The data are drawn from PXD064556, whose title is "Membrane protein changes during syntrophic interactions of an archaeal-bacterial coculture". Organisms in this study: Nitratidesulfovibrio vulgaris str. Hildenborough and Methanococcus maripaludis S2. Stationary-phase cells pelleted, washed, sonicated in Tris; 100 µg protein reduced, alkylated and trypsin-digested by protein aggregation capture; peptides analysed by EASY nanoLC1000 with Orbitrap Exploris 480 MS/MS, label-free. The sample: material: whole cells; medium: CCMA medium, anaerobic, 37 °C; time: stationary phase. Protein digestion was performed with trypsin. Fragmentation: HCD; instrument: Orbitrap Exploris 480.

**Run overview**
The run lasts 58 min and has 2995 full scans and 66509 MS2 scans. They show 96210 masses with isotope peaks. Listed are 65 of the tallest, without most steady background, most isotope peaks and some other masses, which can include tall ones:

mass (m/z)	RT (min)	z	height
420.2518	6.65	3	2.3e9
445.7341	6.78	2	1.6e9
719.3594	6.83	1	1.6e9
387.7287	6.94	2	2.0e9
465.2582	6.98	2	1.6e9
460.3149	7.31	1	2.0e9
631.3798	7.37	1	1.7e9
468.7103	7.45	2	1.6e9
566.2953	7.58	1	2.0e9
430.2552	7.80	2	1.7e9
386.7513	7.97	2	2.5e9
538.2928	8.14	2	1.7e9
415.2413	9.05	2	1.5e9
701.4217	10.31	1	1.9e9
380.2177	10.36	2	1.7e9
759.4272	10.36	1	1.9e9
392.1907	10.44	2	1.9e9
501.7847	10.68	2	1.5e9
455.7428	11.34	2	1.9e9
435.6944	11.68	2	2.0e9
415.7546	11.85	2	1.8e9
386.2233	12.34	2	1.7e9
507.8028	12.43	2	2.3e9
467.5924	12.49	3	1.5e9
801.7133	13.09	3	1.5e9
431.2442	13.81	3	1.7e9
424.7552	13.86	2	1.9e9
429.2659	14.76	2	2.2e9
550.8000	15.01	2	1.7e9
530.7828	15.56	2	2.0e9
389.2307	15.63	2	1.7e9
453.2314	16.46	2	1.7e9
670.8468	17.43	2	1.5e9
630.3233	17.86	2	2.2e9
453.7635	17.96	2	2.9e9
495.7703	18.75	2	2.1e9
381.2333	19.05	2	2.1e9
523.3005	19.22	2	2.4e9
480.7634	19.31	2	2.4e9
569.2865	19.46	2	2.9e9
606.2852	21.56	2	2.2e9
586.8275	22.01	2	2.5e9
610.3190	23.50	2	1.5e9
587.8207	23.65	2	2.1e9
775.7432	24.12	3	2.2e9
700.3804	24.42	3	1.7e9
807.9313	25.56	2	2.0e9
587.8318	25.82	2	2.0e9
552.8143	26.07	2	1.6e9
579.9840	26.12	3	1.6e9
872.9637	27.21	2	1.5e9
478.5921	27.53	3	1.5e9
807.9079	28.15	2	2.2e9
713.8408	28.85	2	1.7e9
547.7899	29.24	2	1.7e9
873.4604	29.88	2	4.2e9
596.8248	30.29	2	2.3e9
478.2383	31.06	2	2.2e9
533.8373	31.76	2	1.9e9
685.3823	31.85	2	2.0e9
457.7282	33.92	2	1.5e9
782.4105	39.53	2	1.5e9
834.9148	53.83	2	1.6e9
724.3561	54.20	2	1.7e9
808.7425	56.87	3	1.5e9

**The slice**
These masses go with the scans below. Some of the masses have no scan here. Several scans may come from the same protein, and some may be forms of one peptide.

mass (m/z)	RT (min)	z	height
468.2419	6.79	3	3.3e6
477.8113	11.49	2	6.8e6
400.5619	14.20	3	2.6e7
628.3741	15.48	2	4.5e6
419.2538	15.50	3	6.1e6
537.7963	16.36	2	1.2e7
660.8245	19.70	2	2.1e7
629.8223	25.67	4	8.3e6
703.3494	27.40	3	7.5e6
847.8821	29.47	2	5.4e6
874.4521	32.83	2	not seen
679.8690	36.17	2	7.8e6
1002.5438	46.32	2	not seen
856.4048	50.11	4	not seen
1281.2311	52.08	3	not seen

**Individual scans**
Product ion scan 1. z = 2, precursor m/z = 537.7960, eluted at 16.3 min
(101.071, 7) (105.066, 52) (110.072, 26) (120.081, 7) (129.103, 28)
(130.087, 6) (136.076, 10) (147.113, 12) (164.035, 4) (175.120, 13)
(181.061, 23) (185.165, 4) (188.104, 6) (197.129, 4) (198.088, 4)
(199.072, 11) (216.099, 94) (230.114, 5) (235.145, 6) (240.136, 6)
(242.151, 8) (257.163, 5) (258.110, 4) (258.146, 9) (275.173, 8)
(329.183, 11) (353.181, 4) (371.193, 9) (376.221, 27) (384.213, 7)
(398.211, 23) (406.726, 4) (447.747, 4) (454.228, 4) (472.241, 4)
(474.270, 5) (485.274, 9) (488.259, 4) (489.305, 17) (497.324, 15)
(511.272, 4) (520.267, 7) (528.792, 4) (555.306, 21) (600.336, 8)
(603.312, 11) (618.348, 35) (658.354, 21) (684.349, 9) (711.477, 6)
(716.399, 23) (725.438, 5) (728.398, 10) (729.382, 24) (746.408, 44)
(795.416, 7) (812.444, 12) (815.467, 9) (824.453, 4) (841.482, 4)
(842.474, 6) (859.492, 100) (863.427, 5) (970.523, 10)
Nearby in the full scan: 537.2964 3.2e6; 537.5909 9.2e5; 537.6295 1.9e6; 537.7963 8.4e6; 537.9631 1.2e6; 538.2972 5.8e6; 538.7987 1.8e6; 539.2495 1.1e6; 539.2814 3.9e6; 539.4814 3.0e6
Peptide: SQLQELTQK
Estimated probability: 0.99
From: Ribonuclease 3 (rnc, Q72C44, Nitratidesulfovibrio vulgaris)
Fragment annotation: 101.071 -> immonium Q | 129.103 -> y1-H2O | 130.087 -> y1-NH3 | 147.113 -> y1 | 188.104 -> a2 | 198.088 -> b2-H2O | 199.072 -> b2-NH3 | 216.099 -> b2 | 230.114 -> int. TQ | 242.151 -> int. QL | 257.163 -> y2-H2O | 258.110 -> int. QE | 258.146 -> y2-NH3 | 275.173 -> y2 | 329.183 -> b3 | 353.181 -> int. LQE-H2O | 371.193 -> int. LQE | 376.221 -> y3 | 472.241 -> int. QELT | 485.274 -> y8-H2O++ | 489.305 -> y4 | 528.792 -> precursor-H2O++ | 600.336 -> y5-H2O | 618.348 -> y5 | 728.398 -> y6-H2O | 729.382 -> y6-NH3 | 746.408 -> y6 | 841.482 -> y7-H2O | 859.492 -> y7 | 970.523 -> y8-NH3

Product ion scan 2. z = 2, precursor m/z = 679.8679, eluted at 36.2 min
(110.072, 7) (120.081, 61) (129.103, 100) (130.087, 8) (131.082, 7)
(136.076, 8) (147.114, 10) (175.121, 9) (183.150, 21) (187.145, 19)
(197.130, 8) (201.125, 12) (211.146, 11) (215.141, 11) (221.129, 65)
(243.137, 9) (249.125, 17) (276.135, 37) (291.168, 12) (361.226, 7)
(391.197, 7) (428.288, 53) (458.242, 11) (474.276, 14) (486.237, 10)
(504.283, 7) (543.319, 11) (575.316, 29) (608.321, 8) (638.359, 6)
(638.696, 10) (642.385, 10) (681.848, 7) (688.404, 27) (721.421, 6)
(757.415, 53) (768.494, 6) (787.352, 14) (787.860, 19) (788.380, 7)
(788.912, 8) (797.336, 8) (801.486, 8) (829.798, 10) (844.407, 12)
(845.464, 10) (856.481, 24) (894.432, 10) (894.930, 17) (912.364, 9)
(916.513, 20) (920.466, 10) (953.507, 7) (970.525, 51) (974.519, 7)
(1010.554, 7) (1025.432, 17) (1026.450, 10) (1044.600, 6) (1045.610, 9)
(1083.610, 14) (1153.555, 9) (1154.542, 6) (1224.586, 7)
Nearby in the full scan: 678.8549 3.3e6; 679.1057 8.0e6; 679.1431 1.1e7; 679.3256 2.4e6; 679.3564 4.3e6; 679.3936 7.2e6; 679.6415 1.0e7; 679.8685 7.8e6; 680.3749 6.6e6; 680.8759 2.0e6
Peptide: AGFLNVDVDPLAK
Estimated probability: 0.90
From: Conserved domain protein (DVU_3015, Q726U1, Nitratidesulfovibrio vulgaris)
Fragment annotation: 120.081 -> immonium F | 129.103 -> y1-H2O | 130.087 -> y1-NH3 | 147.114 -> y1 | 201.125 -> y2-NH3 | 276.135 -> b3 | 428.288 -> y4 | 474.276 -> int. FLNV | 486.237 -> b5-NH3 | 543.319 -> y5 | 642.385 -> y6 | 757.415 -> y7 | 856.481 -> y8 | 953.507 -> y9-NH3 | 970.525 -> y9 | 1083.610 -> y10
Looks chimeric with: TFTIADYAKLDFDEDSGK/3 at m/z 679.33, with 249.125 -> b2 | 291.168 -> y3 | 797.336 -> y7 | 912.364 -> y8 | 1224.586 -> y11

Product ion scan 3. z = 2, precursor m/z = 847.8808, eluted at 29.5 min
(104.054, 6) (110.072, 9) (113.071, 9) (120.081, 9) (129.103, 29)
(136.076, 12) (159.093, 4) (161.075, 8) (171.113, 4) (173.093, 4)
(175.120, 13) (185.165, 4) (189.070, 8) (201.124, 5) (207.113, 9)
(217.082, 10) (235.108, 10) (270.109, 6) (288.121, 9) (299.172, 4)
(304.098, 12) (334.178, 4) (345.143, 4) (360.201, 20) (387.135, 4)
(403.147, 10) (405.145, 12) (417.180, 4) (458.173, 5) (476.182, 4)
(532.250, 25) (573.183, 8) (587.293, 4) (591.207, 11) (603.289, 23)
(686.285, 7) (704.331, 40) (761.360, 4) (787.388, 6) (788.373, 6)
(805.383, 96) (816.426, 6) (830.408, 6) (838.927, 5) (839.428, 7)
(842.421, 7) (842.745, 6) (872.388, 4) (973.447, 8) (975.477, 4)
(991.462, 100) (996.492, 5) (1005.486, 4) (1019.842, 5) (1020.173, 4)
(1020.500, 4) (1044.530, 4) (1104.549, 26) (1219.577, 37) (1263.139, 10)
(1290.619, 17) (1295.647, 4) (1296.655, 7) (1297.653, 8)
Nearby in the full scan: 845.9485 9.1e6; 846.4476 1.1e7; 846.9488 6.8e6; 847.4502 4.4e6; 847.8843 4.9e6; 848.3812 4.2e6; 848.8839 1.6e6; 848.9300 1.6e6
Peptide: GMDTADLWTTAGDNAR
Estimated probability: 0.99
From: Hydrolase, TatD family (DVU_3202, Q725L1, Nitratidesulfovibrio vulgaris)
Fragment annotation: 104.054 -> immonium M | 159.093 -> immonium W | 161.075 -> a2 | 173.093 -> int. TA | 175.120 -> y1 | 189.070 -> b2 | 217.082 -> int. DT | 270.109 -> int. DTA-H2O | 288.121 -> int. DTA | 304.098 -> b3 | 345.143 -> int. TAGD | 360.201 -> y3 | 387.135 -> b4-H2O | 403.147 -> int. DTAD | 405.145 -> b4 | 458.173 -> b5-H2O | 476.182 -> b5 | 532.250 -> y5 | 591.207 -> b6 | 603.289 -> y6 | 686.285 -> b7-H2O | 704.331 -> y7 | 805.383 -> y8 | 973.447 -> y9-H2O | 991.462 -> y9 | 1104.549 -> y10 | 1219.577 -> y11 | 1290.619 -> y12

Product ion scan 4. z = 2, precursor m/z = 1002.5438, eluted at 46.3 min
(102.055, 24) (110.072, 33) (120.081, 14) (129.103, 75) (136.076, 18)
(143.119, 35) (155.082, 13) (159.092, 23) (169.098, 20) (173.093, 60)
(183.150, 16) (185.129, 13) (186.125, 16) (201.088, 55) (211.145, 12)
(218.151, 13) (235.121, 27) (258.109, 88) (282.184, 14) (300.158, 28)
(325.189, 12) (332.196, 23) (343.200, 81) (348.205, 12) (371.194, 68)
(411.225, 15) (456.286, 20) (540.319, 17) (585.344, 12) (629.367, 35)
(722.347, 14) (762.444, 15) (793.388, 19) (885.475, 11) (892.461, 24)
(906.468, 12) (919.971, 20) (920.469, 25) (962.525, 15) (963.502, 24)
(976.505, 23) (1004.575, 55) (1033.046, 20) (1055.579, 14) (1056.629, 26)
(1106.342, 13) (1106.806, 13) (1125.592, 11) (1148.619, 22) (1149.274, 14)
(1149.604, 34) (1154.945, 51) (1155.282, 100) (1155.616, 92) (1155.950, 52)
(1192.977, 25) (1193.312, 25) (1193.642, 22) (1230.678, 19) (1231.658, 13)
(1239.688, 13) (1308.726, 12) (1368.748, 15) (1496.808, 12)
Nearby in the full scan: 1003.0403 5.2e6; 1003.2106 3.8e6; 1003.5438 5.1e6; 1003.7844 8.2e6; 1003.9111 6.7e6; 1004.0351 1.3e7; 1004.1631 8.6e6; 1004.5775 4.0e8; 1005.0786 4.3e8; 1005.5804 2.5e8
Peptide: no reliable match

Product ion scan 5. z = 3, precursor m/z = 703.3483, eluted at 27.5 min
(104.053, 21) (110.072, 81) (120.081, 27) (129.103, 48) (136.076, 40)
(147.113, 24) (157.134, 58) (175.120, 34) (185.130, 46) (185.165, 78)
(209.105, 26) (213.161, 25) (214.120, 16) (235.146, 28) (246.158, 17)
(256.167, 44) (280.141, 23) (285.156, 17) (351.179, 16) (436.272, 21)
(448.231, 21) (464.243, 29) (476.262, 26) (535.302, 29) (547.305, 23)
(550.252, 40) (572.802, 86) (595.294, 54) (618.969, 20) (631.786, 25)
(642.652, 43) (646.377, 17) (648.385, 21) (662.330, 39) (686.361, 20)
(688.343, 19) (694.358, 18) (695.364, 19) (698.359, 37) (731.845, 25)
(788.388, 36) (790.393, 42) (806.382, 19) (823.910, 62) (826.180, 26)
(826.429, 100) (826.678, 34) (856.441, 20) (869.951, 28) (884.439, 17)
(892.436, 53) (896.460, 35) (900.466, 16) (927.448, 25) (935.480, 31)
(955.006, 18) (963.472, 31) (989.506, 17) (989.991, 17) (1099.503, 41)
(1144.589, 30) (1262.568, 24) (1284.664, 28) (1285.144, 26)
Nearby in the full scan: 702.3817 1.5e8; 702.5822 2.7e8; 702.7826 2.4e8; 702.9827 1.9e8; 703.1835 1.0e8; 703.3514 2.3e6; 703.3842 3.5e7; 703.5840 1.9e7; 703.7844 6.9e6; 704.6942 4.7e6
Peptide: unassigned

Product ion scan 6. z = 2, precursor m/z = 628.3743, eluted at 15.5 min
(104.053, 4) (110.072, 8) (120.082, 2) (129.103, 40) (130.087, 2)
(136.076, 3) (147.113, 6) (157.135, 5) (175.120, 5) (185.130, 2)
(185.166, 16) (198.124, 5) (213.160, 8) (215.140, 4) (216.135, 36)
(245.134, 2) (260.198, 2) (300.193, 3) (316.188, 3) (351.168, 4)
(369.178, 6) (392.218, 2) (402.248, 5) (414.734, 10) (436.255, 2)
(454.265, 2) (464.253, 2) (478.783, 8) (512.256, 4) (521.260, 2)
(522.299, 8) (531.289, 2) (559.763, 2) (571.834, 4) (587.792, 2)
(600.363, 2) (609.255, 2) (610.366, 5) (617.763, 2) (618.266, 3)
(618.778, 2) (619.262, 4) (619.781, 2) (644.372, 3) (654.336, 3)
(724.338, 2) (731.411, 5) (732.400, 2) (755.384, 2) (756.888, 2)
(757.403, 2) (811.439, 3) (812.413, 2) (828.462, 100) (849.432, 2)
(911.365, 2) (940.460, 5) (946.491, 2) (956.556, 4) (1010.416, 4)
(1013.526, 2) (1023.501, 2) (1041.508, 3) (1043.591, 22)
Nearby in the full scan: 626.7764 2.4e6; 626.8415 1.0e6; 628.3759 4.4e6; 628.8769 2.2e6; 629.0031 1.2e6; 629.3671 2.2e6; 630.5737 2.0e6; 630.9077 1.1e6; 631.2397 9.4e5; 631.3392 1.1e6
Peptide: LVSKPSLEGVAR
Estimated probability: 0.99
From: Ribonuclease 3 (rnc, Q72C44, Nitratidesulfovibrio vulgaris)
Fragment annotation: 175.120 -> y1 | 185.166 -> a2 | 198.124 -> int. SK-H2O | 213.160 -> b2 | 216.135 -> int. SK | 300.193 -> b3 | 402.248 -> y4 | 414.734 -> y8++ | 478.783 -> y9++ | 522.299 -> y10++ | 531.289 -> y5 | 571.834 -> y11++ | 644.372 -> y6 | 731.411 -> y7 | 811.439 -> y8-NH3 | 828.462 -> y8 | 956.556 -> y9 | 1043.591 -> y10

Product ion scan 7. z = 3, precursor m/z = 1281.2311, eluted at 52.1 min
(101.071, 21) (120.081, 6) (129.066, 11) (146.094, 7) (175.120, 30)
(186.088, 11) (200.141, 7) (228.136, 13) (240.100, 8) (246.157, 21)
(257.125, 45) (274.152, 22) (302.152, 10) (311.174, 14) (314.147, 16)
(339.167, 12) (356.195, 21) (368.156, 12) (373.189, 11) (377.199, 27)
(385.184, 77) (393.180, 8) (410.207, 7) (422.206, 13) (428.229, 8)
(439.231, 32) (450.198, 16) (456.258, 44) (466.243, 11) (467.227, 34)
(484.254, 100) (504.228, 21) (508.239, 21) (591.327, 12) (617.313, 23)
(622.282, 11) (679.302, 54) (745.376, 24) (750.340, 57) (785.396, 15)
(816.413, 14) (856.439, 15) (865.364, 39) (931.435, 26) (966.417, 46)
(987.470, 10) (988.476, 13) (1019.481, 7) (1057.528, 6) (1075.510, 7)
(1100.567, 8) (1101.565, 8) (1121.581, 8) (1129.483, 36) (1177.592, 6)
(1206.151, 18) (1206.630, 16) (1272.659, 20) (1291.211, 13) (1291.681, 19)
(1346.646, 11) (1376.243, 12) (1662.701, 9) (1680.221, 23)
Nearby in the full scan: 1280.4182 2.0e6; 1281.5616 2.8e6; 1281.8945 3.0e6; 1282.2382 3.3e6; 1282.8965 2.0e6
Peptide: no confident match

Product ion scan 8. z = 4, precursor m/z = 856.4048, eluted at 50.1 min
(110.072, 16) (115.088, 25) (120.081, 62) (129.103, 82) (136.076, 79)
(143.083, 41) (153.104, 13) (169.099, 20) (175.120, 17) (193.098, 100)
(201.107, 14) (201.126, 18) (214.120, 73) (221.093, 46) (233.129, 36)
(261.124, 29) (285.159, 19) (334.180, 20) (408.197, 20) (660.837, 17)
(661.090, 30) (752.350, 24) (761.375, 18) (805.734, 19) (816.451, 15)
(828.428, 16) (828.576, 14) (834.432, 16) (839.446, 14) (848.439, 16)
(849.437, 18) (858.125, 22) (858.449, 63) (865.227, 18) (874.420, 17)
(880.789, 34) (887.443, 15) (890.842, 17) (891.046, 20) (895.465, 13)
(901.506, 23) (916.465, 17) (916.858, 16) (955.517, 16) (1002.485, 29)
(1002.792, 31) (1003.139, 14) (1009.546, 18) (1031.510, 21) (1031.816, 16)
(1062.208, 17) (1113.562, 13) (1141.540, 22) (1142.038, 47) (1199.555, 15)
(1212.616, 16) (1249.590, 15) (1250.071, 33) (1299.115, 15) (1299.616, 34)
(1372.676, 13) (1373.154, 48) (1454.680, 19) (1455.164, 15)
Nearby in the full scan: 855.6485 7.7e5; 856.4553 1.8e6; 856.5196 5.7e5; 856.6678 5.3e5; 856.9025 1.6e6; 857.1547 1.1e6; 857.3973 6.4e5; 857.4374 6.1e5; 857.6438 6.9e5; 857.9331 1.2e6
Peptide: not identified

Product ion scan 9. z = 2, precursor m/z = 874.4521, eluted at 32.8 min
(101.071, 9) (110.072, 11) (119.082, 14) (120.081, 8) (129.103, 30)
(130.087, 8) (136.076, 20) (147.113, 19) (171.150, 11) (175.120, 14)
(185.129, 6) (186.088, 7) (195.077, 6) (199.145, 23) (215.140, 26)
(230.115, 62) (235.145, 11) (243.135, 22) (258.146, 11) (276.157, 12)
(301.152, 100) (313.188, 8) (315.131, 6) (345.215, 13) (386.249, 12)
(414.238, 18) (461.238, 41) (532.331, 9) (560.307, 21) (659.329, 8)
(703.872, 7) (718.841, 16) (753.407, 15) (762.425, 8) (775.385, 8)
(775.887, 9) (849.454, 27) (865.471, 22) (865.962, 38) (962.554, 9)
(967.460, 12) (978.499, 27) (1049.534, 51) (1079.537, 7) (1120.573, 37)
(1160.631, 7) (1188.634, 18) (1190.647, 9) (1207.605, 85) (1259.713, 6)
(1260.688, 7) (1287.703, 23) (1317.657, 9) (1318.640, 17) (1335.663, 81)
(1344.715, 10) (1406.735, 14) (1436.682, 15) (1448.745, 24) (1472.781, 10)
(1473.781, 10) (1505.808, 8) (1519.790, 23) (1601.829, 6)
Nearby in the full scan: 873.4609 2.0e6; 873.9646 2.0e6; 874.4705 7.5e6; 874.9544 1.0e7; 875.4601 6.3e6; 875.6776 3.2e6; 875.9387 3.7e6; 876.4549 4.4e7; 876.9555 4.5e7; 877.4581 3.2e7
Peptide: VVLPDGTVFEATGPSMK
Estimated probability: 0.90
From: Ribonuclease 3 (rnc, Q72C44, Nitratidesulfovibrio vulgaris)
Fragment annotation: 120.081 -> immonium F | 129.103 -> y1-H2O | 130.087 -> y1-NH3 | 147.113 -> y1 | 171.150 -> a2 | 199.145 -> b2 | 718.841 -> y14++ | 775.385 -> y15++ | 775.887 -> y15++ iso1 | 967.460 -> y9 | 1436.682 -> y14
Looks chimeric with: EIVSELDRFVVGQEK/2 at m/z 874.47, with 243.135 -> b2 | 276.157 -> y2 | 461.238 -> y4 | 560.307 -> y5 | 1188.634 -> b10 | 1287.703 -> b11 | 1344.715 -> b12 | 1406.735 -> y12 | 1472.781 -> b13 | 1505.808 -> y13 | 1601.829 -> b14

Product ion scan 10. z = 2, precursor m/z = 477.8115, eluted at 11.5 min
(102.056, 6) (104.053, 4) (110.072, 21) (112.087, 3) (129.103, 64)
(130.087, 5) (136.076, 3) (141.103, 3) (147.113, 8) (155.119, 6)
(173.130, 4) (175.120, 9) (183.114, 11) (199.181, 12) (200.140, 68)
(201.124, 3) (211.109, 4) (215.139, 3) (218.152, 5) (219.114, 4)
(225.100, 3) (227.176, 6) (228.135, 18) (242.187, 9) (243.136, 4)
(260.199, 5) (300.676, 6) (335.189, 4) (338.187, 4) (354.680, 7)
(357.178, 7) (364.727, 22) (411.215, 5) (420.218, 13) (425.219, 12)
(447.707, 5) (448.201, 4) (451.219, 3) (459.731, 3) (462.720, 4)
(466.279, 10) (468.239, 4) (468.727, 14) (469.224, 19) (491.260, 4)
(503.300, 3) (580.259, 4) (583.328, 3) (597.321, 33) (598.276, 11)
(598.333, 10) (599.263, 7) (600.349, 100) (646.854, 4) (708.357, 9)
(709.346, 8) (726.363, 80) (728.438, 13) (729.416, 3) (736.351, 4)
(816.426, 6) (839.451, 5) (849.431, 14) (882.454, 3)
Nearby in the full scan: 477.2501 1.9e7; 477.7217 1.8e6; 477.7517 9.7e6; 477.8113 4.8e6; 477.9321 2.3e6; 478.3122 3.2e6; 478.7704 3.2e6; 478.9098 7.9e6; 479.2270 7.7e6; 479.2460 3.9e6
Peptide: ILKPGGTLR
Estimated probability: 0.95
From: Conserved domain protein (DVU_3015, Q726U1, Nitratidesulfovibrio vulgaris)
Fragment annotation: 112.087 -> immonium R-NH3 | 175.120 -> y1 | 199.181 -> a2 | 218.152 -> b4-NH3++ | 227.176 -> b2 | 300.676 -> y6++ | 364.727 -> y7++ | 503.300 -> y5 | 583.328 -> y6-NH3 | 600.349 -> y6 | 728.438 -> y7
Looks chimeric with: NLEMYRK/2 at m/z 477.25, with 147.113 -> y1 | 228.135 -> b2 | 357.178 -> b3 | 466.279 -> y3 | 597.321 -> y4 | 726.363 -> y5 | 839.451 -> y6

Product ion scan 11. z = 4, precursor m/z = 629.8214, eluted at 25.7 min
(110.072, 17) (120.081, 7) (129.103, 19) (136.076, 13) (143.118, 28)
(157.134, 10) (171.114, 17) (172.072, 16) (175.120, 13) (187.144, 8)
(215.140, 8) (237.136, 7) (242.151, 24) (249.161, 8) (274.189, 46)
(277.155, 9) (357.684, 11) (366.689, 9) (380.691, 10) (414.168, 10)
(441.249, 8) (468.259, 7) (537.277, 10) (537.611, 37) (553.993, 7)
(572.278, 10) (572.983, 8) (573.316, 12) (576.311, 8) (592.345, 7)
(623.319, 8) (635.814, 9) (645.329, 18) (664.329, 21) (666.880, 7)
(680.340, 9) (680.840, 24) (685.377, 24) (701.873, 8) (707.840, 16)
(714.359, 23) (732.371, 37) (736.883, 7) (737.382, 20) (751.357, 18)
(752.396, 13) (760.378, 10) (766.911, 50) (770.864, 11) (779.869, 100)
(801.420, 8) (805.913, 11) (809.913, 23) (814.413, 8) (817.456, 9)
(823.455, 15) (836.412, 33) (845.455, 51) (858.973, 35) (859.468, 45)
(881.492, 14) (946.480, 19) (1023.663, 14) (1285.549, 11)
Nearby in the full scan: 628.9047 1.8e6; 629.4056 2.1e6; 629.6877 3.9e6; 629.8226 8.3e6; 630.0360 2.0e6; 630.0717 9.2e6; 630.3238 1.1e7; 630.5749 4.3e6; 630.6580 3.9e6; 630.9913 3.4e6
Peptide: DRPVYTLLGSSGPEHDKQFDVR
Estimated probability: 0.99
From: Ribonuclease 3 (rnc, Q72C44, Nitratidesulfovibrio vulgaris)
Fragment annotation: 110.072 -> immonium H | 120.081 -> immonium F | 136.076 -> immonium Y | 143.118 -> int. LG-CO | 171.114 -> int. LG | 175.120 -> y1 | 187.144 -> int. TL-CO | 215.140 -> int. TL | 274.189 -> y2 | 357.684 -> b6-H2O++ | 366.689 -> b6++ | 468.259 -> b4 | 537.277 -> b15+++ | 635.814 -> y10++ | 707.840 -> y12++ | 714.359 -> b6-H2O | 732.371 -> b6 | 736.883 -> b14++ | 751.357 -> y13++ | 770.864 -> y14-H2O++ | 779.869 -> y14++ | 817.456 -> a7 | 836.412 -> y15++ | 845.455 -> b7

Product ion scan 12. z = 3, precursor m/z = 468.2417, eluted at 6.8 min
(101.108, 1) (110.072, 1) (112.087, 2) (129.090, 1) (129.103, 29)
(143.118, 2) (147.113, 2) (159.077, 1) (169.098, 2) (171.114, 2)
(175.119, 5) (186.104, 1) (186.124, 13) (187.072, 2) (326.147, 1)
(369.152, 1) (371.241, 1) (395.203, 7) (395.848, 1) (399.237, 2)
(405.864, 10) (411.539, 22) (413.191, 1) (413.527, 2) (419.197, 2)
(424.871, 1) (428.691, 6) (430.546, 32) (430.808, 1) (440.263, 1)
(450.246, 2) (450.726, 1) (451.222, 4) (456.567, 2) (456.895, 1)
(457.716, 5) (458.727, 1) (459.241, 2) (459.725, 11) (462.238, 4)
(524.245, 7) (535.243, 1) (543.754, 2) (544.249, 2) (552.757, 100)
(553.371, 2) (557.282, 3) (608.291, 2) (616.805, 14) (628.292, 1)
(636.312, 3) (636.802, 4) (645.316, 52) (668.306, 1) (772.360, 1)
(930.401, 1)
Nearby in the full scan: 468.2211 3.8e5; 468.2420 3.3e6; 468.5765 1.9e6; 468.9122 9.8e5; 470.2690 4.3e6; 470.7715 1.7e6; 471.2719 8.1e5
Peptide: LGKGEESQGGRER
Estimated probability: 0.99
From: Ribonuclease 3 (rnc, Q72C44, Nitratidesulfovibrio vulgaris)
Fragment annotation: 101.108 -> immonium K | 112.087 -> immonium R-NH3 | 143.118 -> a2 | 159.077 -> int. GE-CO | 171.114 -> b2 | 175.119 -> y1 | 186.124 -> int. GK | 187.072 -> int. GE | 395.203 -> y7++ | 411.539 -> y11+++ | 430.546 -> y12+++ | 459.725 -> y8++ | 462.238 -> precursor-H2O+++ | 524.245 -> y9++ | 543.754 -> y10-H2O++ | 544.249 -> y10-NH3++ | 552.757 -> y10++ | 557.282 -> y5-NH3 | 608.291 -> y11-NH3++ | 616.805 -> y11++ | 636.312 -> y12-H2O++ | 636.802 -> y12-NH3++ | 645.316 -> y12++

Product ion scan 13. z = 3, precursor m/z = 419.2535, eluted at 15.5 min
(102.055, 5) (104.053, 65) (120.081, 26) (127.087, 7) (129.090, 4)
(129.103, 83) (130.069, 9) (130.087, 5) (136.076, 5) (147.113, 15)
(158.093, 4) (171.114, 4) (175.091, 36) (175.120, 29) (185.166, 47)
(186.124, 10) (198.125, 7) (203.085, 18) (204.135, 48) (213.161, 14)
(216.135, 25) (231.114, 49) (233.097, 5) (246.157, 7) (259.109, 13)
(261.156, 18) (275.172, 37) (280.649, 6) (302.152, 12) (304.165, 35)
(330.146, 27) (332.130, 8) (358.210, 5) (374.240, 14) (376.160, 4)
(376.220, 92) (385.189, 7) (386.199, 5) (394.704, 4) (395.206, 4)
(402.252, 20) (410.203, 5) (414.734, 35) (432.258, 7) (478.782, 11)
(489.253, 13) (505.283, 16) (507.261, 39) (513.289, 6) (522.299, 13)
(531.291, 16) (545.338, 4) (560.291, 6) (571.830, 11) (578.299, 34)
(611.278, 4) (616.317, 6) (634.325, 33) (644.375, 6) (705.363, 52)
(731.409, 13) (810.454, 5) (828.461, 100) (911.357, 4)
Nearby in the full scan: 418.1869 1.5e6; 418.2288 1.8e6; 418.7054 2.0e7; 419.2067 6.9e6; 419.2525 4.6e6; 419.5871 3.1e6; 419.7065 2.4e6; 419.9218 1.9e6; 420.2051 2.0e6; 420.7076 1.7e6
The same neutral mass as scan 6, in a different charge state and at about the same time. Recurring here: that scan's y5, y6, y7, y8, y8++, y9++, y10++ and y11++.
Peptide: LVSKPSLEGVAR
Estimated probability: 0.99
From: Ribonuclease 3 (rnc, Q72C44, Nitratidesulfovibrio vulgaris)
Fragment annotation: 102.055 -> immonium E | 158.093 -> y1-NH3 | 175.120 -> y1 | 185.166 -> a2 | 213.161 -> b2 | 246.157 -> y2 | 402.252 -> y4 | 414.734 -> y8++ | 478.782 -> y9++ | 513.289 -> y10-H2O++ | 522.299 -> y10++ | 531.291 -> y5 | 571.830 -> y11++ | 644.375 -> y6 | 731.409 -> y7 | 810.454 -> y8-H2O | 828.461 -> y8
Looks chimeric with: MAEMLGGK/2 at m/z 418.71, with 147.113 -> y1 | 203.085 -> b2 | 204.135 -> y2 | 261.156 -> y3 | 332.130 -> b3 | 374.240 -> y4 | 505.283 -> y5 | 634.325 -> y6 | 705.363 -> y7

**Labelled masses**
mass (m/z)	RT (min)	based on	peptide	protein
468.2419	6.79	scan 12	LGKGEESQGGRER	rnc
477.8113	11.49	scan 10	ILKPGGTLR	Conserved domain protein (Q726U1)
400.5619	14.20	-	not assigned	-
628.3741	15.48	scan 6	LVSKPSLEGVAR	rnc
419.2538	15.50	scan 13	LVSKPSLEGVAR	rnc
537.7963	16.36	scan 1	SQLQELTQK	rnc
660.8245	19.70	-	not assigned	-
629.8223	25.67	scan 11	DRPVYTLLGSSGPEHDKQFDVR	rnc
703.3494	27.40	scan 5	not assigned	-
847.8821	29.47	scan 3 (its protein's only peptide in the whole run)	GMDTADLWTTAGDNAR	Hydrolase, TatD family (Q725L1) (rests on one peptide)
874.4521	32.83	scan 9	VVLPDGTVFEATGPSMK	rnc
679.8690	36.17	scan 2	AGFLNVDVDPLAK	Conserved domain protein (Q726U1)
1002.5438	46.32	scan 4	not assigned	-
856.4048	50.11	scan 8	not assigned	-
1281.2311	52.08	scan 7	not assigned	-

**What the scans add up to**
- Scans 1, 6, 9, 11, 12 and 13: 5 peptides of Ribonuclease 3 (rnc, Q72C44, Nitratidesulfovibrio vulgaris). These scans cover residues 104-115, 125-137, 187-195 and 199-237 of its 253 residues.
- Scans 2 and 10: 2 peptides of Conserved domain protein (DVU_3015, Q726U1, Nitratidesulfovibrio vulgaris). These scans cover residues 14-26 and 70-78 of its 188 residues.